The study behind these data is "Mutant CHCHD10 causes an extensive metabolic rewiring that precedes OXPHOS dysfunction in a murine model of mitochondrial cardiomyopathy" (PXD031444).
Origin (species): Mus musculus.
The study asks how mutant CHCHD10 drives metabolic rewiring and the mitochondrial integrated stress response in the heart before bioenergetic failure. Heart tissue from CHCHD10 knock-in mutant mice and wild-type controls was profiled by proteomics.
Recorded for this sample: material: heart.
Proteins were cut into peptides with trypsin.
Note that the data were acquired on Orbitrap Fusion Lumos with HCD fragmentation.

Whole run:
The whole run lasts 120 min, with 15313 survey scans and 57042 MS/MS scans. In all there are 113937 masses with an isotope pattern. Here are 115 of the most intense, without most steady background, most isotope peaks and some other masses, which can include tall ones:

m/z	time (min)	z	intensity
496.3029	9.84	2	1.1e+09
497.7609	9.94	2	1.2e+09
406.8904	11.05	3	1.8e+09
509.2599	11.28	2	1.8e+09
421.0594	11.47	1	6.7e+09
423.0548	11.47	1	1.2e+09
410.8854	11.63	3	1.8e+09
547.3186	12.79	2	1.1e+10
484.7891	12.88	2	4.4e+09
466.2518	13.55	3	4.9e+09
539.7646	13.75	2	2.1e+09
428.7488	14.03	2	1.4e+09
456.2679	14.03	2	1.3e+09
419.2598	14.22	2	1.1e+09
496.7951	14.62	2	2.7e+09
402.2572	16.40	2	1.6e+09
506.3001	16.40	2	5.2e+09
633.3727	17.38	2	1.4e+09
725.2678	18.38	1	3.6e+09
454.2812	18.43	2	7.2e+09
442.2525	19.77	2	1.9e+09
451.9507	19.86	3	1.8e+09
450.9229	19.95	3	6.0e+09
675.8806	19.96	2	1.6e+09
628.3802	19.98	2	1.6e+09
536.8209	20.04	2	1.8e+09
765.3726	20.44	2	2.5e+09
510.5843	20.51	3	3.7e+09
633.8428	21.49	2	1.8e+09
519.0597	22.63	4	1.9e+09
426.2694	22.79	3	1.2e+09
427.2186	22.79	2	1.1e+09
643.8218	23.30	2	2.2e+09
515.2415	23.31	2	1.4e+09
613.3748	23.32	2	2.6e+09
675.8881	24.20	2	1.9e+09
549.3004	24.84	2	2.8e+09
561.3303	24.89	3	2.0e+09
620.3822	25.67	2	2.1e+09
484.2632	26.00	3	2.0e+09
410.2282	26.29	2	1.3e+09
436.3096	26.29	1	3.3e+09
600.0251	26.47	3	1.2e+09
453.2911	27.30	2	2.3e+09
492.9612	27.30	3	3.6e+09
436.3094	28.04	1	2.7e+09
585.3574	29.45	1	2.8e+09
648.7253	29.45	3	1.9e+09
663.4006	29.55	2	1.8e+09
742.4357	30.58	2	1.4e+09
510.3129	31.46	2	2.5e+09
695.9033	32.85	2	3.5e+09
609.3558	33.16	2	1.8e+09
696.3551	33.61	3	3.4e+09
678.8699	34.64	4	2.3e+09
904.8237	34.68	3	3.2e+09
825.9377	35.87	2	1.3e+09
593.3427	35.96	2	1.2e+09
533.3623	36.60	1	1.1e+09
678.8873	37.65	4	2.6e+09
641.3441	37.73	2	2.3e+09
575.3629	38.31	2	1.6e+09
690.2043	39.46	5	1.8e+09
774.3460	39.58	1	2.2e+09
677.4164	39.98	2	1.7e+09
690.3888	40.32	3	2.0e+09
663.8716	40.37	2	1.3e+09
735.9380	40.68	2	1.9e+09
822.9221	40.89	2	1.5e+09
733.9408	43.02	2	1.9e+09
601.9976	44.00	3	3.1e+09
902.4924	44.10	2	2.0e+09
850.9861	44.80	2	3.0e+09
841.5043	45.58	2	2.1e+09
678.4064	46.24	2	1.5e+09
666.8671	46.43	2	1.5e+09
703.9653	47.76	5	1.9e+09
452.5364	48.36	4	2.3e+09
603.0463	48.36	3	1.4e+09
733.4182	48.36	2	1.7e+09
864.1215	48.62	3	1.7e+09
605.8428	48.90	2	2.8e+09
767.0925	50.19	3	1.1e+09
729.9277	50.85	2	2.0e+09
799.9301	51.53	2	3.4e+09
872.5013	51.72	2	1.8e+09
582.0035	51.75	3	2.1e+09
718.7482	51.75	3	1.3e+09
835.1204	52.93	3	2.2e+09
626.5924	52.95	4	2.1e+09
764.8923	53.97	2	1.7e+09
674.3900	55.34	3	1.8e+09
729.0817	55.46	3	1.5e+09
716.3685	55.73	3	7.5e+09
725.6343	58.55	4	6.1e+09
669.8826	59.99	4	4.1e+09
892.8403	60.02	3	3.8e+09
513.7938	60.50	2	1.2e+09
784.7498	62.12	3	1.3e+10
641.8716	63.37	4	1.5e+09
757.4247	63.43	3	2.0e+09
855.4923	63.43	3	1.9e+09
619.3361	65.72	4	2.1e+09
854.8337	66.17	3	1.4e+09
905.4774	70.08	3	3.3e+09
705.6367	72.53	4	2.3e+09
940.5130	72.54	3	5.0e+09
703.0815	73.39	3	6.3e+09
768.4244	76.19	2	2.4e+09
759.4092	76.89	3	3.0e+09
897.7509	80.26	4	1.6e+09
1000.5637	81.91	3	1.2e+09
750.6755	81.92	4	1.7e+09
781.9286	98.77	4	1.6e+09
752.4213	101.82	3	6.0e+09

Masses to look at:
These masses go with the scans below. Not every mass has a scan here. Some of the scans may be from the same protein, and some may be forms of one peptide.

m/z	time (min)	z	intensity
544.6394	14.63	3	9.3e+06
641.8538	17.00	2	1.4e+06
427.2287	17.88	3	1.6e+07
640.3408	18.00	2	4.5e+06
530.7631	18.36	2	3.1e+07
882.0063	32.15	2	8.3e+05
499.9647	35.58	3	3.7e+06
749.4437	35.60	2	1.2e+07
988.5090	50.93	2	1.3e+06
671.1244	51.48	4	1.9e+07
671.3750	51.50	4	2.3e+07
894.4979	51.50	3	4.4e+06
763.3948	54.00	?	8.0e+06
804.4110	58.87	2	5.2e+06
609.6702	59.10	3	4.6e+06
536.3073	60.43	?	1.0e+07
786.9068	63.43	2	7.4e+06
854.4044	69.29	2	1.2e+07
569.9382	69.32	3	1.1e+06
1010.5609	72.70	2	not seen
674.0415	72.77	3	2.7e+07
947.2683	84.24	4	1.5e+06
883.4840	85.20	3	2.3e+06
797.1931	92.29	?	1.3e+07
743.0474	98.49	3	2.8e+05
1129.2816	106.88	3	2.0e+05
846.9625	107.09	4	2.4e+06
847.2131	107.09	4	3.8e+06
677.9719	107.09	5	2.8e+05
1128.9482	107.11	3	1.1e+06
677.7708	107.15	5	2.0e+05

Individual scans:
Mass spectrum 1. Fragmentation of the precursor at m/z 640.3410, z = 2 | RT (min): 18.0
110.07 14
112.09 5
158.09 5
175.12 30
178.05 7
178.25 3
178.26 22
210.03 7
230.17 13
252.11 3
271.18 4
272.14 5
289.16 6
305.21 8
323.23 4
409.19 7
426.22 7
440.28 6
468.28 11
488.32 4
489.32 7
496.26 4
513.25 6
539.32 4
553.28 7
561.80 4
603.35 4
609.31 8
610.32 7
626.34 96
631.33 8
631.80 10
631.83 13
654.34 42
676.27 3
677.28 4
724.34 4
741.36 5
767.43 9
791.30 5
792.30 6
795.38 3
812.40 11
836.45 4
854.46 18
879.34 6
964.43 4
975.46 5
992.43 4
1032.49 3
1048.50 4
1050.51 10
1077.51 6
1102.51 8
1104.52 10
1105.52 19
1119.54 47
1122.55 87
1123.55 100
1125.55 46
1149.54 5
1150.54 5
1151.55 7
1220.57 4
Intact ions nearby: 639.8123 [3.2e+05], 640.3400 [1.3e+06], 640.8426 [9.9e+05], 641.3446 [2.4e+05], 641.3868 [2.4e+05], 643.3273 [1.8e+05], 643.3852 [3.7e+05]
Match: (+304.21)-YADLSHNR - 99%
Peak assignments: 175.12: y(1) +R | 289.16: y(2) +N | 426.22: y(3) +H | 513.25: y(4) +S | 626.34: y(5) +L | 741.36: y(6) +D | 812.40: y(7) +A | 468.28: b(1) +(+304.21)-Y | 539.32: b(2) +A | 654.34: b(3) +D | 767.43: b(4) +L | 854.46: b(5) +S | 496.26: b(6)(2+) +H | 553.28: b(7)(2+) +N | 158.09: y(1)-17 | 272.14: y(2)-17 | 409.19: y(3)-17 | 609.31: y(5)-17 | 724.34: y(6)-17 | 795.38: y(7)-17 | 836.45: b(5)-18 | 440.28: a(1) | 631.33: prec-18(2+) | 110.07: Imm-H | 112.09: Imm-R-17 | 305.21: tag ion

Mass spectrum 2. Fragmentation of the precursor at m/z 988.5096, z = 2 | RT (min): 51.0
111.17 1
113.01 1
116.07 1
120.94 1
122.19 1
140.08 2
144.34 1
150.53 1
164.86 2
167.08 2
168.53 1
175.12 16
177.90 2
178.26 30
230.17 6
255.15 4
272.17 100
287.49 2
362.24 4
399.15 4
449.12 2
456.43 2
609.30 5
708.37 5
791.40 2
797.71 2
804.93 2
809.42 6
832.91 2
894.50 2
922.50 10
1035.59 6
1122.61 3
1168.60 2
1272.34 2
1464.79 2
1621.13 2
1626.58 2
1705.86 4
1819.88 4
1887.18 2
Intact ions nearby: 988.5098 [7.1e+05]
Match: (+304.21)-GSC(+57.02)VTLLSPSPEGDPR - 99%
Peak assignments: 175.12: y(1) +R | 272.17: y(2) +P | 362.24: b(1) +(+304.21)-G | 609.30: b(3) +SC(+57.02) | 708.37: b(4) +V | 809.42: b(5) +T | 922.50: b(6) +L | 1035.59: b(7) +L | 1122.61: b(8) +S | 255.15: y(2)-17 | 791.40: b(5)-18 | 894.50: a(6) | 399.15: int(PEGD)

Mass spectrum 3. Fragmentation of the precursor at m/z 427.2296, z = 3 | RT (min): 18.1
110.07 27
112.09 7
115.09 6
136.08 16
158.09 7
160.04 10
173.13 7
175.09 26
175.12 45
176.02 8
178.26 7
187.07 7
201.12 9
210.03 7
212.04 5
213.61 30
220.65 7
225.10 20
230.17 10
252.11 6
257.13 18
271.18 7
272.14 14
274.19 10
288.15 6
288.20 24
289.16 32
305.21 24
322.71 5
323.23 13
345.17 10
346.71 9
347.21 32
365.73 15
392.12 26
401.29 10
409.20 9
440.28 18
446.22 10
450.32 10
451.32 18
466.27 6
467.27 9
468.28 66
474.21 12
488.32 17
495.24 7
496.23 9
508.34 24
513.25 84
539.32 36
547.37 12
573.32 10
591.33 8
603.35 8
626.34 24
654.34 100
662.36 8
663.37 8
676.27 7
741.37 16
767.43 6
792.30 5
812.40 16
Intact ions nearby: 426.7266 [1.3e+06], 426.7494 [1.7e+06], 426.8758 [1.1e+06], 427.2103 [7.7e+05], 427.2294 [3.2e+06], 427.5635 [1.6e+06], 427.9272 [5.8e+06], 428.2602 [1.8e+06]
Same neutral mass as scan 1, at another charge and at about the same time. Shared peaks include that scan's b(3), b(4), y(1), y(2), y(4), y(5), y(6) and y(7).
Match: (+304.21)-YADLSHNR - 99%
Peak assignments: 175.12: y(1) +R | 289.16: y(2) +N | 213.61: y(3)(2+) +H | 513.25: y(4) +S | 257.13: y(4)(2+) | 626.34: y(5) +L | 741.37: y(6) +D | 812.40: y(7) +A | 468.28: b(1) +(+304.21)-Y | 539.32: b(2) +A | 654.34: b(3) +D | 767.43: b(4) +L | 158.09: y(1)-17 | 272.14: y(2)-17 | 409.20: y(3)-17 | 495.24: y(4)-18 | 496.23: y(4)-17 | 440.28: a(1) | 173.13: int(LS-28) | 187.07: int(AD) | 201.12: int(LS) | 225.10: int(SH) | 252.11: int(HN) | 110.07: Imm-H | 112.09: Imm-R-17 | 136.08: Imm-Y | 305.21: tag ion

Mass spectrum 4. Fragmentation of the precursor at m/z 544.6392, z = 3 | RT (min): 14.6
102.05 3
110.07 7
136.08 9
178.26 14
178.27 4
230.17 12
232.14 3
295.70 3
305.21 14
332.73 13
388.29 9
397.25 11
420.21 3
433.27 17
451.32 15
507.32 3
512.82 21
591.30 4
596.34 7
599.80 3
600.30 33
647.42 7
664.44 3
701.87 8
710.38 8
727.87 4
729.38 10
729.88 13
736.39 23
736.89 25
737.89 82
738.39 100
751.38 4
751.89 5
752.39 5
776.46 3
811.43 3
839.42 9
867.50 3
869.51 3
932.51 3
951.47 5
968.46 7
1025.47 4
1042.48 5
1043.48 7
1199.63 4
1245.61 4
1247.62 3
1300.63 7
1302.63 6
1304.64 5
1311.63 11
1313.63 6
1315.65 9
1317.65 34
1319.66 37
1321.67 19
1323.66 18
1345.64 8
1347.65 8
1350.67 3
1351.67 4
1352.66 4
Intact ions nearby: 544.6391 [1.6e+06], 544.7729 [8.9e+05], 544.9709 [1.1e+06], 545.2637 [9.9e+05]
Match: (+304.21)-QYNEEGRK(+304.21) - 99%
Peak assignments: 451.32: y(1) +K(+304.21) | 664.44: y(3) +GR | 332.73: y(3)(2+) | 397.25: y(4)(2+) +E | 1199.63: y(7) +YNE | 433.27: b(1) +(+304.21)-Q | 596.34: b(2) +Y | 710.38: b(3) +N | 839.42: b(4) +E | 968.46: b(5) +E | 591.30: b(7)(2+) +GR | 295.70: y(2)-17(2+) | 647.42: y(3)-17 | 776.46: y(4)-17 | 811.43: a(4) | 102.05: Imm-E | 136.08: Imm-Y | 305.21: tag ion

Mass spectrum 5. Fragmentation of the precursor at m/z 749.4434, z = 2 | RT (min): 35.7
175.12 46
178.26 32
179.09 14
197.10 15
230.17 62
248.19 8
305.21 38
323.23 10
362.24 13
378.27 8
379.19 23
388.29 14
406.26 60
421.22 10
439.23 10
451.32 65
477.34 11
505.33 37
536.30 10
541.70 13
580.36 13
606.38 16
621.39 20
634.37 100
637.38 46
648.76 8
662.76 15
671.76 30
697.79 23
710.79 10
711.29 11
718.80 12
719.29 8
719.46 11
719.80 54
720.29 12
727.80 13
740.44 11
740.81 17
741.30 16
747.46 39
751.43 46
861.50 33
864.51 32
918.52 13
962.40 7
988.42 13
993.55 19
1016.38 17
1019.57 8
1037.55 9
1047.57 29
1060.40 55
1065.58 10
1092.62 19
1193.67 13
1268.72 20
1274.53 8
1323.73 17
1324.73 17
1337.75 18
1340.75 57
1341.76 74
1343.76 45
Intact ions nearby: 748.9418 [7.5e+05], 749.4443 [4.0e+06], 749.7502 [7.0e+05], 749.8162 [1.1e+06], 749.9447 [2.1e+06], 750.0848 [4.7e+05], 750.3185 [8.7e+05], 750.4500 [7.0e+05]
Match: (+304.21)-TVEINGEK(+304.21) - 99%
Peak assignments: 451.32: y(1) +K(+304.21) | 580.36: y(2) +E | 637.38: y(3) +G | 751.43: y(4) +N | 864.51: y(5) +I | 993.55: y(6) +E | 1092.62: y(7) +V | 406.26: b(1) +(+304.21)-T | 505.33: b(2) +V | 634.37: b(3) +E | 747.46: b(4) +I | 861.50: b(5) +N | 918.52: b(6) +G | 1047.57: b(7) +E | 378.27: a(1) | 477.34: a(2) | 606.38: a(3) | 719.46: a(4) | 1019.57: a(7) | 740.44: prec-18(2+) | 305.21: tag ion

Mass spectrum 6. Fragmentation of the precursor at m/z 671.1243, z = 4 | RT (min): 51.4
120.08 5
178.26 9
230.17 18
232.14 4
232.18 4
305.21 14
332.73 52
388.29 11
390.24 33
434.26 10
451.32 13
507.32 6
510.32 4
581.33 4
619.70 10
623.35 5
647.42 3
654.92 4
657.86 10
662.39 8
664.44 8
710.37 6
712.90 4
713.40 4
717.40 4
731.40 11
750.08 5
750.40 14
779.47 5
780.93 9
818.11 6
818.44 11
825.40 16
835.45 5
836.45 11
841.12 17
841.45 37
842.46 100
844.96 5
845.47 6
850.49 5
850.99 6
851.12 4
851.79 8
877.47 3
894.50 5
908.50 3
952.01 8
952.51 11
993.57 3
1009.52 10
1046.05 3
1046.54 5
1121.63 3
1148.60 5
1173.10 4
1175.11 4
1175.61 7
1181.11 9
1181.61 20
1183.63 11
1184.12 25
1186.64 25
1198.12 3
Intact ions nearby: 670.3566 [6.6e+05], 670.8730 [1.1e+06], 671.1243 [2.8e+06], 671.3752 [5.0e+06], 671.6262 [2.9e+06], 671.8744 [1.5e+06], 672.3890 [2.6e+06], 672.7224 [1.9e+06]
Match: (+304.21)-EFEDK(+304.21)GFVQVDDGRK(+304.21) - 99%
Peak assignments: 451.32: y(1) +K(+304.21) | 664.44: y(3) +GR | 332.73: y(3)(2+) | 779.47: y(4) +D | 390.24: y(4)(2+) | 894.50: y(5) +D | 993.57: y(6) +V | 1121.63: y(7) +Q | 712.90: y(10)(2+) +GFV | 619.70: y(11)(3+) +K(+304.21) | 750.08: y(14)(3+) +FED | 434.26: b(1) +(+304.21)-E | 581.33: b(2) +F | 710.37: b(3) +E | 825.40: b(4) +D | 657.86: b(6)(2+) +K(+304.21)G | 731.40: b(7)(2+) +F | 780.93: b(8)(2+) +V | 844.96: b(9)(2+) +Q | 952.01: b(11)(2+) +VD | 1009.52: b(12)(2+) +D | 647.42: y(3)-17 | 877.47: y(5)-17 | 836.45: b(9)-17(2+) | 120.08: Imm-F | 305.21: tag ion | 713.40: y(10)(2+) iso1 | 845.47: b(9)(2+) iso1 | 952.51: b(11)(2+) iso1

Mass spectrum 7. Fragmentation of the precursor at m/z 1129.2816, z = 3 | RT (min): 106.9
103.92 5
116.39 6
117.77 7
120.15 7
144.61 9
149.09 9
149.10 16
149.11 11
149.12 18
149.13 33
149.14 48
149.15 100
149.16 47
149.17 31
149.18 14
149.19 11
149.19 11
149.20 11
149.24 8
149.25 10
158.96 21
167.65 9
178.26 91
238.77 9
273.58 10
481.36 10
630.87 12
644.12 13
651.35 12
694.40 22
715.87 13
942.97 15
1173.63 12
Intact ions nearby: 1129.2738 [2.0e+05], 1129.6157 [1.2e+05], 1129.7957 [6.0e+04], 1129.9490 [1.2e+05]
Match: (+304.21)-ILFHGEGDQEPELDPGDVIIVLDQK(+304.21) as its M+1 isotope - 60%
Peak assignments: 694.40: y(3) +DQK(+304.21) | 1173.63: b(8) | 651.35: b(9)(2+) +Q | 715.87: b(10)(2+) +E | 942.97: b(14)(2+)

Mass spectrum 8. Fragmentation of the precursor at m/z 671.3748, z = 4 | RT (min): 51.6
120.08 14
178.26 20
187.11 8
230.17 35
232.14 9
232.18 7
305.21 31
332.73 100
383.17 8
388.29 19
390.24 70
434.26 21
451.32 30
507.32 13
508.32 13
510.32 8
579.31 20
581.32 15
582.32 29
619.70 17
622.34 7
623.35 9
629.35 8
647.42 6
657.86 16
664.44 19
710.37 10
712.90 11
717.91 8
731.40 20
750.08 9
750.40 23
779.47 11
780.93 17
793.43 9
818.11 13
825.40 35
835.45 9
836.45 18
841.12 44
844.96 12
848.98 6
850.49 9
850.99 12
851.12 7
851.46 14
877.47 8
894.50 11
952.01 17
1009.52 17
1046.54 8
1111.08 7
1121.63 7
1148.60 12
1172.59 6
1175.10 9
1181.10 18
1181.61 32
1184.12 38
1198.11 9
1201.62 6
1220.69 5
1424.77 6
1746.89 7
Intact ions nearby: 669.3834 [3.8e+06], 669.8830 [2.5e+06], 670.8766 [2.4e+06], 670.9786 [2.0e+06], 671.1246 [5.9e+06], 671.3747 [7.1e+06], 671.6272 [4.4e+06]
Match: (+304.21)-EFEDK(+304.21)GFVQVDDGRK(+304.21) as its M+1 isotope - 99%
Peak assignments: 451.32: y(1) +K(+304.21) | 664.44: y(3) +GR | 332.73: y(3)(2+) | 779.47: y(4) +D | 390.24: y(4)(2+) | 894.50: y(5) +D | 1121.63: y(7) +QV | 1220.69: y(8) +V | 1424.77: y(10) +GF | 712.90: y(10)(2+) | 619.70: y(11)(3+) +K(+304.21) | 750.08: y(14)(3+) +FED | 434.26: b(1) +(+304.21)-E | 710.37: b(3) +FE | 825.40: b(4) +D | 629.35: b(5)(2+) +K(+304.21) | 657.86: b(6)(2+) +G | 731.40: b(7)(2+) +F | 780.93: b(8)(2+) +V | 844.96: b(9)(2+) +Q | 952.01: b(11)(2+) +VD | 1009.52: b(12)(2+) +D | 647.42: y(3)-17 | 877.47: y(5)-17 | 836.45: b(9)-17(2+) | 120.08: Imm-F | 305.21: tag ion

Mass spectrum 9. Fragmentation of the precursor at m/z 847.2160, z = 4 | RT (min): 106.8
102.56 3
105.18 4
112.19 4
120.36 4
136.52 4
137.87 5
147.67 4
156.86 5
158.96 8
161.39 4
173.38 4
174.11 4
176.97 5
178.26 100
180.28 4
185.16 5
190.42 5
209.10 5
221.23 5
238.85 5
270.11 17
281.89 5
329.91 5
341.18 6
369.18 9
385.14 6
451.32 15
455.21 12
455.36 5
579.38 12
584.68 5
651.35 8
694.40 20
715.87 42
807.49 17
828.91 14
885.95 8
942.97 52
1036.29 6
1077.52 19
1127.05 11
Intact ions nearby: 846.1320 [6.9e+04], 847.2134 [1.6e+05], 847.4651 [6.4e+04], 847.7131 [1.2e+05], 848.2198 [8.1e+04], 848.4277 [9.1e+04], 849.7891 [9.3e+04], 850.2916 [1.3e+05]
Match: (+304.21)-ILFHGEGDQEPELDPGDVIIVLDQK(+304.21) as its M+1 isotope - 90%
Peak assignments: 451.32: y(1) +K(+304.21) | 579.38: y(2) +Q | 694.40: y(3) +D | 807.49: y(4) +L | 651.35: b(9)(2+) | 715.87: b(10)(2+) +E | 828.91: b(12)(2+) +PE | 942.97: b(14)(2+) +LD | 1077.52: b(17)(2+) +PGD | 1127.05: b(18)(2+) +V | 270.11: int(DPG) | 369.18: int(PGDV) | 385.14: int(DPGD) | 455.21: int(PELD)

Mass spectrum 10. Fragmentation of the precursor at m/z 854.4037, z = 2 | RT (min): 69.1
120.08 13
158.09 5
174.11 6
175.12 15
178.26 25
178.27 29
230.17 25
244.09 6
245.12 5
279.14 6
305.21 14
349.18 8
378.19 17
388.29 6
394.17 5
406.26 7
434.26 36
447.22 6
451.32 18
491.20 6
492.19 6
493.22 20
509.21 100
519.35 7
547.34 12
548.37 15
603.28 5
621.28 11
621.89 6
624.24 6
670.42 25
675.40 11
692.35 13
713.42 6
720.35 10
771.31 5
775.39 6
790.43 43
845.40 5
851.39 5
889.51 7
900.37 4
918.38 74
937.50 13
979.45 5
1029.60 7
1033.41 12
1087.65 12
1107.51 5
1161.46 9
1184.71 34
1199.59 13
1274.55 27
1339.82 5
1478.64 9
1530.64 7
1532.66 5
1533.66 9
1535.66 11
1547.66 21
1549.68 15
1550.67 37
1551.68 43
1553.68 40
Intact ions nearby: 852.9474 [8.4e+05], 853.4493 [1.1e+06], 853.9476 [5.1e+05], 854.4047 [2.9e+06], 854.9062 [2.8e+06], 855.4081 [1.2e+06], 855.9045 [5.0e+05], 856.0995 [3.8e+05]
Match: (+304.21)-EIQDFFDC(+57.02)SSR - 99%
Peak assignments: 175.12: y(1) +R | 349.18: y(3) +SS | 509.21: y(4) +C(+57.02) | 624.24: y(5) +D | 771.31: y(6) +F | 918.38: y(7) +F | 1033.41: y(8) +D | 1161.46: y(9) +Q | 1274.55: y(10) +I | 434.26: b(1) +(+304.21)-E | 547.34: b(2) +I | 675.40: b(3) +Q | 790.43: b(4) +D | 937.50: b(5) +F | 1199.59: b(7) +FD | 158.09: y(1)-17 | 245.12: y(2)-17 | 491.20: y(4)-18 | 492.19: y(4)-17 | 900.37: y(7)-18 | 406.26: a(1) | 519.35: a(2) | 845.40: prec-18(2+) | 244.09: int(QD) | 120.08: Imm-F | 305.21: tag ion

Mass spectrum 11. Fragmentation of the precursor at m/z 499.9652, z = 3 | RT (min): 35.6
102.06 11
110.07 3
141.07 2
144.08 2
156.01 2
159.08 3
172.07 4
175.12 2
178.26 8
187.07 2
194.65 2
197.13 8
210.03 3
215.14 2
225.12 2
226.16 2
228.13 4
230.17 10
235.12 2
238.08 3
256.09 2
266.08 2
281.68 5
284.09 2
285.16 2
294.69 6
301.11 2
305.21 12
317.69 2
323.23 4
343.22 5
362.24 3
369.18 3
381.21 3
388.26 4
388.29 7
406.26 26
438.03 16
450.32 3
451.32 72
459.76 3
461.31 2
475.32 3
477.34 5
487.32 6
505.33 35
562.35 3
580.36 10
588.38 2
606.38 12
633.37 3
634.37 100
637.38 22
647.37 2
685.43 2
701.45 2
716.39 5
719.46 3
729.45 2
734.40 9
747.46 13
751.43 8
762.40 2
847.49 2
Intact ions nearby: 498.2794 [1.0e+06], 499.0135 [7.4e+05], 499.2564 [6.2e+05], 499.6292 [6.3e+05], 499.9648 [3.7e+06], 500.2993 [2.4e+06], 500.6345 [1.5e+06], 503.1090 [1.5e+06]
The same neutral mass as scan 5, in a different charge state and at about the same time. Recurring here: that scan's b(1), b(2), b(3), b(4), y(1), y(2), y(3) and y(4).
Match: (+304.21)-TVEINGEK(+304.21) - 99%
Peak assignments: 451.32: y(1) +K(+304.21) | 226.16: y(1)(2+) | 580.36: y(2) +E | 637.38: y(3) +G | 751.43: y(4) +N | 406.26: b(1) +(+304.21)-T | 505.33: b(2) +V | 634.37: b(3) +E | 747.46: b(4) +I | 562.35: y(2)-18 | 281.68: y(2)-18(2+) | 734.40: y(4)-17 | 847.49: y(5)-17 | 487.32: b(2)-18 | 729.45: b(4)-18 | 477.34: a(2) | 606.38: a(3) | 719.46: a(4) | 144.08: int(NG-28) | 159.08: int(GE-28) | 172.07: int(NG) | 187.07: int(GE) | 228.13: int(IN) | 285.16: int(ING) | 301.11: int(NGE) | 102.06: Imm-E | 305.21: tag ion

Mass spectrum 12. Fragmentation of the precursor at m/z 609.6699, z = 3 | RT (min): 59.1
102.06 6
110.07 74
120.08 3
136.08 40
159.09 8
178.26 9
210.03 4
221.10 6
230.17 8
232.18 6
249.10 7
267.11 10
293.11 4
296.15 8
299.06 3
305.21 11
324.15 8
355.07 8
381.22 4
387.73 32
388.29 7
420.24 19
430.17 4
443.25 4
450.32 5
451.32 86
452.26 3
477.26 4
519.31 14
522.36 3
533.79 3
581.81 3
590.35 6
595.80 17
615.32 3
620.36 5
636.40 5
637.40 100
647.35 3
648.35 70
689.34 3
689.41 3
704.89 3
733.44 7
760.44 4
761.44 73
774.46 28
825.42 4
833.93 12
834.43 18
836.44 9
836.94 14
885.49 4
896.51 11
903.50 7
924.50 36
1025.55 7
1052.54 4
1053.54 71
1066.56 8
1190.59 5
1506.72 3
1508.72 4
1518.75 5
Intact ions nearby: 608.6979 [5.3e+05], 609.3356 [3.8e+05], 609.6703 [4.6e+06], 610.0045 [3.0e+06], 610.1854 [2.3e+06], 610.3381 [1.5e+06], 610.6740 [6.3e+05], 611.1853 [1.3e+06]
Match: (+304.21)-DVELYEHWK(+304.21) - 99%
Peak assignments: 451.32: y(1) +K(+304.21) | 637.40: y(2) +W | 774.46: y(3) +H | 387.73: y(3)(2+) | 903.50: y(4) +E | 452.26: y(4)(2+) | 1066.56: y(5) +Y | 533.79: y(5)(2+) | 420.24: b(1) +(+304.21)-D | 519.31: b(2) +V | 648.35: b(3) +E | 761.44: b(4) +L | 924.50: b(5) +Y | 1053.54: b(6) +E | 1190.59: b(7) +H | 595.80: b(7)(2+) | 885.49: y(4)-18 | 443.25: y(4)-18(2+) | 581.81: y(6)-17(2+) | 620.36: a(3) | 733.44: a(4) | 896.51: a(5) | 1025.55: a(6) | 249.10: int(EH-18) | 267.11: int(EH) | 293.11: int(YE) | 296.15: int(HW-28) | 324.15: int(HW) | 430.17: int(YEH) | 102.06: Imm-E | 110.07: Imm-H | 136.08: Imm-Y | 159.09: Imm-W | 305.21: tag ion

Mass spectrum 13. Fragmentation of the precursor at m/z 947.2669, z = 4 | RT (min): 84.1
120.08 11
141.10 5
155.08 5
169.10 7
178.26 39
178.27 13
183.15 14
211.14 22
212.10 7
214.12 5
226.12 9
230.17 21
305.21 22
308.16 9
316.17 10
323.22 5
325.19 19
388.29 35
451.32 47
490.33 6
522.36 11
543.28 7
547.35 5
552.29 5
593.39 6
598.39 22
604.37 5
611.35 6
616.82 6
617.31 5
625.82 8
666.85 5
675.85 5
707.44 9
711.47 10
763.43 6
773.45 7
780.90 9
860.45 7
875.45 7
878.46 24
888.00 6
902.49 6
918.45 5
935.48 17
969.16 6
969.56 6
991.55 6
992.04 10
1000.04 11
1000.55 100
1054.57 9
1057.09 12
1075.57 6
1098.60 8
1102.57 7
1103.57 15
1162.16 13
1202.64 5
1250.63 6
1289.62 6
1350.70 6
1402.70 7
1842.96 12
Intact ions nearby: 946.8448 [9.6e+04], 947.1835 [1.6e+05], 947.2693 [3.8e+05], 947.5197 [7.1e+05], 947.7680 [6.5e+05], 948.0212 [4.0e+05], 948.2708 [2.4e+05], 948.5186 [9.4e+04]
Match: DSENK(+304.21)GPAFVNPLIPENK(+304.21)EEEELFK(+304.21) - 99%
Peak assignments: 451.32: y(1) +K(+304.21) | 598.39: y(2) +F | 711.47: y(3) +L | 969.56: y(5) +EE | 1098.60: y(6) +E | 1000.55: y(11)(2+) | 1057.09: y(12)(2+) +I | 1162.16: y(14)(2+) +PL | 878.46: b(5) | 935.48: b(6) +G | 1103.57: b(8) +PA | 552.29: b(8)(2+) | 1250.63: b(9) +F | 625.82: b(9)(2+) | 780.90: b(12)(2+) +VNP | 991.55: y(11)-18(2+) | 992.04: y(11)-17(2+) | 860.45: b(5)-18 | 918.45: b(6)-17 | 543.28: b(8)-18(2+) | 616.82: b(9)-18(2+) | 617.31: b(9)-17(2+) | 666.85: b(10)-17(2+) | 1075.57: a(8) | 141.10: int(PA-28) | 155.08: int(GP) | 169.10: int(PA) | 183.15: int(PL-28) | 211.14: int(PL) | 212.10: int(NP) | 214.12: int(VN) | 226.12: int(GPA) | 316.17: int(PAF) | 325.19: int(NPL) | 490.33: int(K(+304.21)G) | 547.35: int(NK(+304.21)) | 763.43: int(SENK(+304.21)) | 773.45: int(PENK(+304.21)) | 902.49: int(PENK(+304.21)E) | 120.08: Imm-F | 305.21: tag ion

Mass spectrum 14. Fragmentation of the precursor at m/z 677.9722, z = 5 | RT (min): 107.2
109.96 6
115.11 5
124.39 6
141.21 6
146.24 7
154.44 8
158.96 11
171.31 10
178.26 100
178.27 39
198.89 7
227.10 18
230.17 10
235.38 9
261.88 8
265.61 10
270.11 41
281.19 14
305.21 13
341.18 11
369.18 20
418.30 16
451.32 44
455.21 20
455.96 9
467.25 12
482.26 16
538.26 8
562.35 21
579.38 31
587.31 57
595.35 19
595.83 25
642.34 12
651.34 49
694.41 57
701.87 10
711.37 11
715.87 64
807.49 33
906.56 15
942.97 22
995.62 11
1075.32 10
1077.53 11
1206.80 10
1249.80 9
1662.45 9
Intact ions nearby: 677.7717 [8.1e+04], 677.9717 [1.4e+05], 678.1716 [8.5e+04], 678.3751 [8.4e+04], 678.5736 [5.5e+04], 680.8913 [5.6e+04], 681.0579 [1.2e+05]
Match: (+304.21)-ILFHGEGDQEPELDPGDVIIVLDQK(+304.21) as its M+1 isotope - 90%
Peak assignments: 451.32: y(1) +K(+304.21) | 579.38: y(2) +Q | 694.41: y(3) +D | 807.49: y(4) +L | 906.56: y(5) +V | 418.30: b(1) +(+304.21)-I | 587.31: b(8)(2+) | 651.34: b(9)(2+) +Q | 715.87: b(10)(2+) +E | 942.97: b(14)(2+) | 1077.53: b(17)(2+) +PGD | 562.35: y(2)-17 | 642.34: b(9)-18(2+) | 227.10: int(EP) | 270.11: int(DPG) | 369.18: int(PGDV) | 455.21: int(PELD) | 482.26: int(PGDVI) | 595.35: int(PGDVII) | 305.21: tag ion

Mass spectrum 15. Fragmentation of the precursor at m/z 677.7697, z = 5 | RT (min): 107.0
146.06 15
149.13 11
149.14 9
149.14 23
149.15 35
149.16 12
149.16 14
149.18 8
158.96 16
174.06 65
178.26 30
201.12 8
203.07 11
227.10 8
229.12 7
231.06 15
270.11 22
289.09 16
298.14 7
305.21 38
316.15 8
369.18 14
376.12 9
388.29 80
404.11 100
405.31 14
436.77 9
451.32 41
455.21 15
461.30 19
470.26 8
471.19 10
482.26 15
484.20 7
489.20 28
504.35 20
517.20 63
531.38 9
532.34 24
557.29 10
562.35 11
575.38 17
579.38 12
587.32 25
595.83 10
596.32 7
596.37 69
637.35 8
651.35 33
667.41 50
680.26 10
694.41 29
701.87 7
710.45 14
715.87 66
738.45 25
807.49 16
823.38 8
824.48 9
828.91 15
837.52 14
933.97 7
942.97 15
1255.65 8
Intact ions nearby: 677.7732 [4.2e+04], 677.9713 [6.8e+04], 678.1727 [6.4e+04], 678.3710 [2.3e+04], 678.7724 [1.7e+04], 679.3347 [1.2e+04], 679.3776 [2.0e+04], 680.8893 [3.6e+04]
Match: (+304.21)-ILFHGEGDQEPELDPGDVIIVLDQK(+304.21) - 90%
Peak assignments: 451.32: y(1) +K(+304.21) | 579.38: y(2) +Q | 694.41: y(3) +D | 807.49: y(4) +L | 531.38: b(2) +(+304.21)-IL | 436.77: b(5)(2+) +FHG | 587.32: b(8)(2+) +EGD | 651.35: b(9)(2+) +Q | 715.87: b(10)(2+) +E | 828.91: b(12)(2+) +PE | 942.97: b(14)(2+) +LD | 562.35: y(2)-17 | 933.97: b(14)-18(2+) | 270.11: int(DPG) | 369.18: int(PGDV) | 455.21: int(PELD) | 482.26: int(PGDVI) | 484.20: int(QEPE) | 305.21: tag ion

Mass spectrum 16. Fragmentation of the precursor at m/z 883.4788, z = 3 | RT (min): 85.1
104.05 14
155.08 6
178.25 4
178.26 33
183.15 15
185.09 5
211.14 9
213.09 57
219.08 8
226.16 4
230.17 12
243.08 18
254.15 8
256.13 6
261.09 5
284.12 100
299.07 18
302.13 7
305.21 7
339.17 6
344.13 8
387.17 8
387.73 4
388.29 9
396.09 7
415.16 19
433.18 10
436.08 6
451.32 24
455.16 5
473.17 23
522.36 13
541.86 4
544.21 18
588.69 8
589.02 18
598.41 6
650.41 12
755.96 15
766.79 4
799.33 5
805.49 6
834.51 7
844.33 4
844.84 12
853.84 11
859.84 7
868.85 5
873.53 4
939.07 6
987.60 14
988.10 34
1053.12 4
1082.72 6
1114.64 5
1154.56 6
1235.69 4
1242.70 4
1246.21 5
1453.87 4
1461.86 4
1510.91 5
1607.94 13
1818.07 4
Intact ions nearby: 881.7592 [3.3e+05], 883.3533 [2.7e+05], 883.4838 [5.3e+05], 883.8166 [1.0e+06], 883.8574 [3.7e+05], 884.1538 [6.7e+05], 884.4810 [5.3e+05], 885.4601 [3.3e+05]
Match: (+42.01)-SMPDAMPLPGVGEELK(+304.21)QAK(+304.21) - 99%
Peak assignments: 451.32: y(1) +K(+304.21) | 522.36: y(2) +A | 650.41: y(3) +Q | 1082.72: y(4) +K(+304.21) | 541.86: y(4)(2+) | 598.41: y(5)(2+) +L | 1510.91: y(8) +GEE | 755.96: y(8)(2+) | 805.49: y(9)(2+) +V | 939.07: y(12)(2+) +LPG | 987.60: y(13)(2+) +P | 1053.12: y(14)(2+) +M | 261.09: b(2) +(+42.01)-SM | 473.17: b(4) +PD | 544.21: b(5) +A | 873.53: y(11)-18(2+) | 243.08: b(2)-18 | 455.16: b(4)-18 | 254.15: int(PGV) | 284.12: int(PDA) | 344.13: int(MPD) | 415.16: int(MPDA) | 104.05: Imm-M | 305.21: tag ion

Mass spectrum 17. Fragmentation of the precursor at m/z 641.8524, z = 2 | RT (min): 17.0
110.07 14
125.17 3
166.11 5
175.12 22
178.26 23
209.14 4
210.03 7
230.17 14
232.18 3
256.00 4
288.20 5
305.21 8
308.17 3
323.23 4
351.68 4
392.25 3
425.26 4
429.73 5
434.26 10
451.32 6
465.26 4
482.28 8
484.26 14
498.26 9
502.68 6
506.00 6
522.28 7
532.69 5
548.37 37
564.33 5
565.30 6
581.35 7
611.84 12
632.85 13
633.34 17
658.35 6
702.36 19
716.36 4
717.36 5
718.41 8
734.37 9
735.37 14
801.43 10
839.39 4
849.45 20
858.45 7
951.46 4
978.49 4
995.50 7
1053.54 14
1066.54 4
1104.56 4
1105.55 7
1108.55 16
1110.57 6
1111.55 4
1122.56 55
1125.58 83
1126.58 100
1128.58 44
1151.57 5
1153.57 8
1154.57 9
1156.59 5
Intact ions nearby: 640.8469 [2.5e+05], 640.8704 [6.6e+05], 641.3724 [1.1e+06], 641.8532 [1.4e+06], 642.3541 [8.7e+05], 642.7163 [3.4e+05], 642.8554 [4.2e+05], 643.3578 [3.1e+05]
Match: (+304.21)-EMHVGHLR - 99%
Peak assignments: 175.12: y(1) +R | 288.20: y(2) +L | 425.26: y(3) +H | 482.28: y(4) +G | 581.35: y(5) +V | 718.41: y(6) +H | 849.45: y(7) +M | 434.26: b(1) +(+304.21)-E | 565.30: b(2) +M | 702.36: b(3) +H | 801.43: b(4) +V | 858.45: b(5) +G | 429.73: b(5)(2+) | 995.50: b(6) +H | 498.26: b(6)(2+) | 465.26: y(4)-17 | 564.33: y(5)-17 | 632.85: prec-18(2+) | 633.34: prec-17(2+) | 308.17: int(GHL) | 110.07: Imm-H | 305.21: tag ion

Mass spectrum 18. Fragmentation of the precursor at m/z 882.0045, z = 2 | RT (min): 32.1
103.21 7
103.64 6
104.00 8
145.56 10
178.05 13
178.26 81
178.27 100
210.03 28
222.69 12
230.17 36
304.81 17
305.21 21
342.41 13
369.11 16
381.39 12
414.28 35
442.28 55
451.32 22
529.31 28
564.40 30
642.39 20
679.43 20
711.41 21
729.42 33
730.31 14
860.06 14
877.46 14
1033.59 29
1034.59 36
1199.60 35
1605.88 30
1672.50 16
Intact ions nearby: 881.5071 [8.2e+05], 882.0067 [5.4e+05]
Match: (+304.21)-HSLSPEQDIK(+304.21) as its M+1 isotope - 99%
Peak assignments: 451.32: y(1) +K(+304.21) | 564.40: y(2) +I | 679.43: y(3) +D | 1033.59: y(6) +PEQ | 442.28: b(1) +(+304.21)-H | 529.31: b(2) +S | 642.39: b(3) +L | 729.42: b(4) +S | 711.41: b(4)-18 | 414.28: a(1) | 305.21: tag ion | 1034.59: y(6) iso1

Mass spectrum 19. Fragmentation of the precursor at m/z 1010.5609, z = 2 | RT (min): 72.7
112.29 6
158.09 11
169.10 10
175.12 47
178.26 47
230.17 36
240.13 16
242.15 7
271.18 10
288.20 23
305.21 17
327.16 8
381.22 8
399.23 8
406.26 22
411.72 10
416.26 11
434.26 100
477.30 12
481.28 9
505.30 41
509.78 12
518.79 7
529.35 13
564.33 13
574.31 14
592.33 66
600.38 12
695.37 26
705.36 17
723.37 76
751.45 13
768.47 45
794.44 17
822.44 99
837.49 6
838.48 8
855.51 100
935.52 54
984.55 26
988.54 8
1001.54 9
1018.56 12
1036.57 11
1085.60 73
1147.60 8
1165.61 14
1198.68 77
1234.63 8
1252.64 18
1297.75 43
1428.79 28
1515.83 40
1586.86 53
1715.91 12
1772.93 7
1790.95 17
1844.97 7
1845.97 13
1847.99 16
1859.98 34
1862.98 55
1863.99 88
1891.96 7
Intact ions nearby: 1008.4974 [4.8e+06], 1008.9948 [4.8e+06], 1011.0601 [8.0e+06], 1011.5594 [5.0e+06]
Match: (+304.21)-EASMVITESPAALQLR - 99%
Peak assignments: 175.12: y(1) +R | 288.20: y(2) +L | 416.26: y(3) +Q | 529.35: y(4) +L | 600.38: y(5) +A | 768.47: y(7) +PA | 855.51: y(8) +S | 984.55: y(9) +E | 1085.60: y(10) +T | 1198.68: y(11) +I | 1297.75: y(12) +V | 1428.79: y(13) +M | 1515.83: y(14) +S | 1586.86: y(15) +A | 434.26: b(1) +(+304.21)-E | 505.30: b(2) +A | 592.33: b(3) +S | 723.37: b(4) +M | 822.44: b(5) +V | 935.52: b(6) +I | 1036.57: b(7) +T | 1165.61: b(8) +E | 1252.64: b(9) +S | 158.09: y(1)-17 | 271.18: y(2)-17 | 399.23: y(3)-17 | 751.45: y(7)-17 | 837.49: y(8)-18 | 838.48: y(8)-17 | 574.31: b(3)-18 | 705.36: b(4)-18 | 1018.56: b(7)-18 | 1147.60: b(8)-18 | 1234.63: b(9)-18 | 406.26: a(1) | 477.30: a(2) | 564.33: a(3) | 695.37: a(4) | 794.44: a(5) | 169.10: int(PA) | 240.13: int(PAA) | 242.15: int(LQ) | 327.16: int(SPAA) | 481.28: int(PAALQ) | 305.21: tag ion

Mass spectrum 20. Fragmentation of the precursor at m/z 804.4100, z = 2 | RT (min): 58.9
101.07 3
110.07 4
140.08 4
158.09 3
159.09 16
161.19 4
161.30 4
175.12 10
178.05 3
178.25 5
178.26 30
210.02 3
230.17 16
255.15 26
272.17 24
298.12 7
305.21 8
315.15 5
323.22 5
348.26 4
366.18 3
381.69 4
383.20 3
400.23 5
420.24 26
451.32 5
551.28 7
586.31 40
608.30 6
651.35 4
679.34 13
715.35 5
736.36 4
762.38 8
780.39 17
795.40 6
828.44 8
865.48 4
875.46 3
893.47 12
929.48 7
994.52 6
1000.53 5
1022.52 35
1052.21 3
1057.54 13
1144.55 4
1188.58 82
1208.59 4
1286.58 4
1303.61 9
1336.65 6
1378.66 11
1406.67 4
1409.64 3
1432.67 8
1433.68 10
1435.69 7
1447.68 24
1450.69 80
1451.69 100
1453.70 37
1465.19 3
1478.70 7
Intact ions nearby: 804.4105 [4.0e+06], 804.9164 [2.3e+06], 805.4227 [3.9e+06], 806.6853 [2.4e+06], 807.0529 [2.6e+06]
Match: (+304.21)-DMGATLEWQPR - 99%
Peak assignments: 175.12: y(1) +R | 272.17: y(2) +P | 400.23: y(3) +Q | 586.31: y(4) +W | 715.35: y(5) +E | 828.44: y(6) +L | 929.48: y(7) +T | 1000.53: y(8) +A | 1057.54: y(9) +G | 1188.58: y(10) +M | 420.24: b(1) +(+304.21)-D | 551.28: b(2) +M | 608.30: b(3) +G | 679.34: b(4) +A | 780.39: b(5) +T | 893.47: b(6) +L | 1022.52: b(7) +E | 1208.59: b(8) +W | 1336.65: b(9) +Q | 158.09: y(1)-17 | 255.15: y(2)-17 | 383.20: y(3)-17 | 762.38: b(5)-18 | 875.46: b(6)-18 | 651.35: a(4) | 865.48: a(6) | 994.52: a(7) | 795.40: prec-18(2+) | 315.15: int(WQ) | 101.07: Imm-Q | 159.09: Imm-W | 305.21: tag ion

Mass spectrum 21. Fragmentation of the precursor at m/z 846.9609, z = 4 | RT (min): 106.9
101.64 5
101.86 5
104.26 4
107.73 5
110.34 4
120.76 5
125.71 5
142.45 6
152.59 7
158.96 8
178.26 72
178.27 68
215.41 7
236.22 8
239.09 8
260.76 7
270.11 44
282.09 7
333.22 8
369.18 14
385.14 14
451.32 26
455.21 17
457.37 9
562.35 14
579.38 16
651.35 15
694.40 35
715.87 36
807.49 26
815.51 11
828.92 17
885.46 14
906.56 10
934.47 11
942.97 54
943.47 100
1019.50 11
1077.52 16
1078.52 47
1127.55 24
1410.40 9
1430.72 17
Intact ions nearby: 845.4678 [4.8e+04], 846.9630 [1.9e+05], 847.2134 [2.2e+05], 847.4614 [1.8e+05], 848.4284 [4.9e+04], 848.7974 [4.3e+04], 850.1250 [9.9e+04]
Same neutral mass as scan 15, at another charge and at about the same time. Recurring here: that scan's b(9)(2+), b(10)(2+), b(12)(2+), b(14)(2+), y(1), y(2), y(3) and y(4).
Match: (+304.21)-ILFHGEGDQEPELDPGDVIIVLDQK(+304.21) - 99%
Peak assignments: 451.32: y(1) +K(+304.21) | 579.38: y(2) +Q | 694.40: y(3) +D | 807.49: y(4) +L | 906.56: y(5) +V | 815.51: b(4) | 651.35: b(9)(2+) | 1430.72: b(10) +E | 715.87: b(10)(2+) | 828.92: b(12)(2+) +PE | 885.46: b(13)(2+) +L | 942.97: b(14)(2+) +D | 1077.52: b(17)(2+) +PGD | 562.35: y(2)-17 | 934.47: b(14)-17(2+) | 270.11: int(DPG) | 369.18: int(PGDV) | 385.14: int(DPGD) | 455.21: int(PELD) | 943.47: b(14)(2+) iso1

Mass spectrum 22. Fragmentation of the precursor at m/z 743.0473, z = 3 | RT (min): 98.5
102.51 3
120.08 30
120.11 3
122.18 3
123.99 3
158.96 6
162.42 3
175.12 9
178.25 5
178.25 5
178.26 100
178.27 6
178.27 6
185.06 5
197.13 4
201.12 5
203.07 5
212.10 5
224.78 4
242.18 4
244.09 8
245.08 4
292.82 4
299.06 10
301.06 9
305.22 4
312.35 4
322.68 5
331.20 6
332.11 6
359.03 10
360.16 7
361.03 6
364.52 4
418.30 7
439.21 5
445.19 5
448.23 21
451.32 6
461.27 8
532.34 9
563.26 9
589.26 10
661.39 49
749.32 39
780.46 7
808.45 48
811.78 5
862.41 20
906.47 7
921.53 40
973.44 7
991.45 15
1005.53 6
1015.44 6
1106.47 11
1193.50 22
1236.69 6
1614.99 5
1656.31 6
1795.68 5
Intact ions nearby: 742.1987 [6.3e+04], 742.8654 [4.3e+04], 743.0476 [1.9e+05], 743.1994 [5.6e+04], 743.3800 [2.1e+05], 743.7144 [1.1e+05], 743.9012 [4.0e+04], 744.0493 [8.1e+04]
Match: (+304.21)-LNEFLLSDEIGEDSWR - 99%
Peak assignments: 175.12: y(1) +R | 448.23: y(3) +SW | 563.26: y(4) +D | 749.32: y(6) +GE | 862.41: y(7) +I | 991.45: y(8) +E | 1106.47: y(9) +D | 1193.50: y(10) +S | 418.30: b(1) +(+304.21)-L | 532.34: b(2) +N | 661.39: b(3) +E | 808.45: b(4) +F | 921.53: b(5) +L | 1236.69: b(8) +LSD | 973.44: y(8)-18 | 780.46: a(4) | 185.06: int(SD-18) | 201.12: int(LS) | 203.07: int(SD) | 244.09: int(NE) | 245.08: int(DE) | 332.11: int(SDE) | 445.19: int(LSDE) | 120.08: Imm-F | 305.22: tag ion

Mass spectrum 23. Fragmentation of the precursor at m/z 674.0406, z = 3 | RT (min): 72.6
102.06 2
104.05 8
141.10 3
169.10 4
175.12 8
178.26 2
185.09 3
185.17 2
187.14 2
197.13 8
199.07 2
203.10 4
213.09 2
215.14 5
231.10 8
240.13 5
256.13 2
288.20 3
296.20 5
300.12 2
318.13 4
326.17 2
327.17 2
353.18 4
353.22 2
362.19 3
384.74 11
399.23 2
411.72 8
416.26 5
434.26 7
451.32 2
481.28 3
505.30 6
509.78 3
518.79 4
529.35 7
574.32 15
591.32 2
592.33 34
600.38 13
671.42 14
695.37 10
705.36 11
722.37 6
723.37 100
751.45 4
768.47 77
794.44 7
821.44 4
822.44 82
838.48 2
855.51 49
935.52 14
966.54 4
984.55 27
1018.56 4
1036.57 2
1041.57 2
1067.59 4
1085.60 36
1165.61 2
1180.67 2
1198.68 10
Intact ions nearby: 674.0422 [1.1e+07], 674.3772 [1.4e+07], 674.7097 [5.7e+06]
Same neutral mass as scan 19, at another charge and at about the same time. Recurring here: that scan's y(3), y(4), y(5), y(7), y(8), y(9), y(10) and y(11).
Match: (+304.21)-EASMVITESPAALQLR - 99%
Peak assignments: 175.12: y(1) +R | 288.20: y(2) +L | 416.26: y(3) +Q | 529.35: y(4) +L | 600.38: y(5) +A | 671.42: y(6) +A | 768.47: y(7) +P | 384.74: y(7)(2+) | 855.51: y(8) +S | 984.55: y(9) +E | 1085.60: y(10) +T | 1198.68: y(11) +I | 434.26: b(1) +(+304.21)-E | 505.30: b(2) +A | 592.33: b(3) +S | 723.37: b(4) +M | 822.44: b(5) +V | 935.52: b(6) +I | 1036.57: b(7) +T | 1165.61: b(8) +E | 399.23: y(3)-17 | 751.45: y(7)-17 | 838.48: y(8)-17 | 966.54: y(9)-18 | 1067.59: y(10)-18 | 1180.67: y(11)-18 | 574.32: b(3)-18 | 705.36: b(4)-18 | 1018.56: b(7)-18 | 695.37: a(4) | 794.44: a(5) | 141.10: int(PA-28) | 169.10: int(PA) | 185.09: int(SP) | 187.14: int(IT-28) | 197.13: int(IT-18) | 203.10: int(TE-28) | 213.09: int(TE-18) | 215.14: int(IT) | 231.10: int(TE) | 240.13: int(PAA) | 256.13: int(SPA) | 300.12: int(TES-18) | 318.13: int(TES) | 327.17: int(SPAA) | 353.22: int(PAAL) | 481.28: int(PAALQ) | 102.06: Imm-E | 104.05: Imm-M

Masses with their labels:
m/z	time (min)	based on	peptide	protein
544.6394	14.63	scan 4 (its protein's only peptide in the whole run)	(+304.21)-QYNEEGRK(+304.21)	Hnrnpul1 (rests on one peptide)
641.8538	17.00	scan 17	(+304.21)-EMHVGHLR	Rars1
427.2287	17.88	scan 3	(+304.21)-YADLSHNR	Rars1
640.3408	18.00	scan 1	(+304.21)-YADLSHNR	Rars1
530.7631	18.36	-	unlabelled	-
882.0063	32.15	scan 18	(+304.21)-HSLSPEQDIK(+304.21) as its M+1 isotope	Acot9 (or a close relative)
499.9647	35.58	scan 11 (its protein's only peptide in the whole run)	(+304.21)-TVEINGEK(+304.21)	Rab30 (or a close relative) (rests on one peptide)
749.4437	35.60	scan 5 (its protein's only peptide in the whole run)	(+304.21)-TVEINGEK(+304.21)	Rab30 (or a close relative) (rests on one peptide)
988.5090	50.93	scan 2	(+304.21)-GSC(+57.02)VTLLSPSPEGDPR	Eng
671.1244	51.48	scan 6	(+304.21)-EFEDK(+304.21)GFVQVDDGRK(+304.21)	Rars1
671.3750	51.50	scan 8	(+304.21)-EFEDK(+304.21)GFVQVDDGRK(+304.21) as its M+1 isotope	Rars1
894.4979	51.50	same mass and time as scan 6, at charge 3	(+304.21)-EFEDK(+304.21)GFVQVDDGRK(+304.21)	Rars1
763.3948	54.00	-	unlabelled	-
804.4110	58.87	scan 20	(+304.21)-DMGATLEWQPR	Eng
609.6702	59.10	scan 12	(+304.21)-DVELYEHWK(+304.21)	Abcc9
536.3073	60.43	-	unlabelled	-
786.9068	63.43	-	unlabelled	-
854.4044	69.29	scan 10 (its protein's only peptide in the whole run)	(+304.21)-EIQDFFDC(+57.02)SSR	Chchd1 (rests on one peptide)
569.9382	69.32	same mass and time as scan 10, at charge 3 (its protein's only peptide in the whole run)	(+304.21)-EIQDFFDC(+57.02)SSR	Chchd1 (rests on one peptide)
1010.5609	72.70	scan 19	(+304.21)-EASMVITESPAALQLR	Stom
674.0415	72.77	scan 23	(+304.21)-EASMVITESPAALQLR	Stom
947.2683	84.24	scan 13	DSENK(+304.21)GPAFVNPLIPENK(+304.21)EEEELFK(+304.21)	Acot9
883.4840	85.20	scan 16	(+42.01)-SMPDAMPLPGVGEELK(+304.21)QAK(+304.21)	Ahcyl1
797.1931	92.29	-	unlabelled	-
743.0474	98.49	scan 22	(+304.21)-LNEFLLSDEIGEDSWR	Abcc9
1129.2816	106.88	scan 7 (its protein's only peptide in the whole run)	(+304.21)-ILFHGEGDQEPELDPGDVIIVLDQK(+304.21) as its M+1 isotope (uncertain)	Dnaja4, if the peptide is right (rests on one peptide)
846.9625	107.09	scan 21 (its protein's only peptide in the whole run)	(+304.21)-ILFHGEGDQEPELDPGDVIIVLDQK(+304.21)	Dnaja4 (rests on one peptide)
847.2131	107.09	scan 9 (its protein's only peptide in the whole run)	(+304.21)-ILFHGEGDQEPELDPGDVIIVLDQK(+304.21) as its M+1 isotope	Dnaja4 (rests on one peptide)
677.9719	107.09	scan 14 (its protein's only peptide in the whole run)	(+304.21)-ILFHGEGDQEPELDPGDVIIVLDQK(+304.21) as its M+1 isotope	Dnaja4 (rests on one peptide)
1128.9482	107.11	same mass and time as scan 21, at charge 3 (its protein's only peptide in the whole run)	(+304.21)-ILFHGEGDQEPELDPGDVIIVLDQK(+304.21)	Dnaja4 (rests on one peptide)
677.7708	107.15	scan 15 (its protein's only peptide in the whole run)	(+304.21)-ILFHGEGDQEPELDPGDVIIVLDQK(+304.21)	Dnaja4 (rests on one peptide)

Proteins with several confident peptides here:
- Scans 1, 3, 6, 8 and 17: 3 peptides of Arginine--tRNA ligase, cytoplasmic (Rars1, Q9D0I9). These scans cover residues 206-213, 348-362 and 505-512 of its 660 residues.
- Scans 2 and 20: 2 peptides of Endoglin (Eng, Q63961). These scans cover residues 191-201 and 514-529 of its 653 residues.
- Scans 12 and 22: 2 peptides of ATP-binding cassette sub-family C member 9 (Abcc9, P70170). These scans cover residues 603-618 and 900-908 of its 1546 residues.
- Scans 13 and 18: 2 peptides of Acyl-coenzyme A thioesterase 9, mitochondrial (Acot9, Q9R0X4). These scans cover residues 156-165 and 207-231 of its 439 residues. 1 of the peptides could also come from a close relative.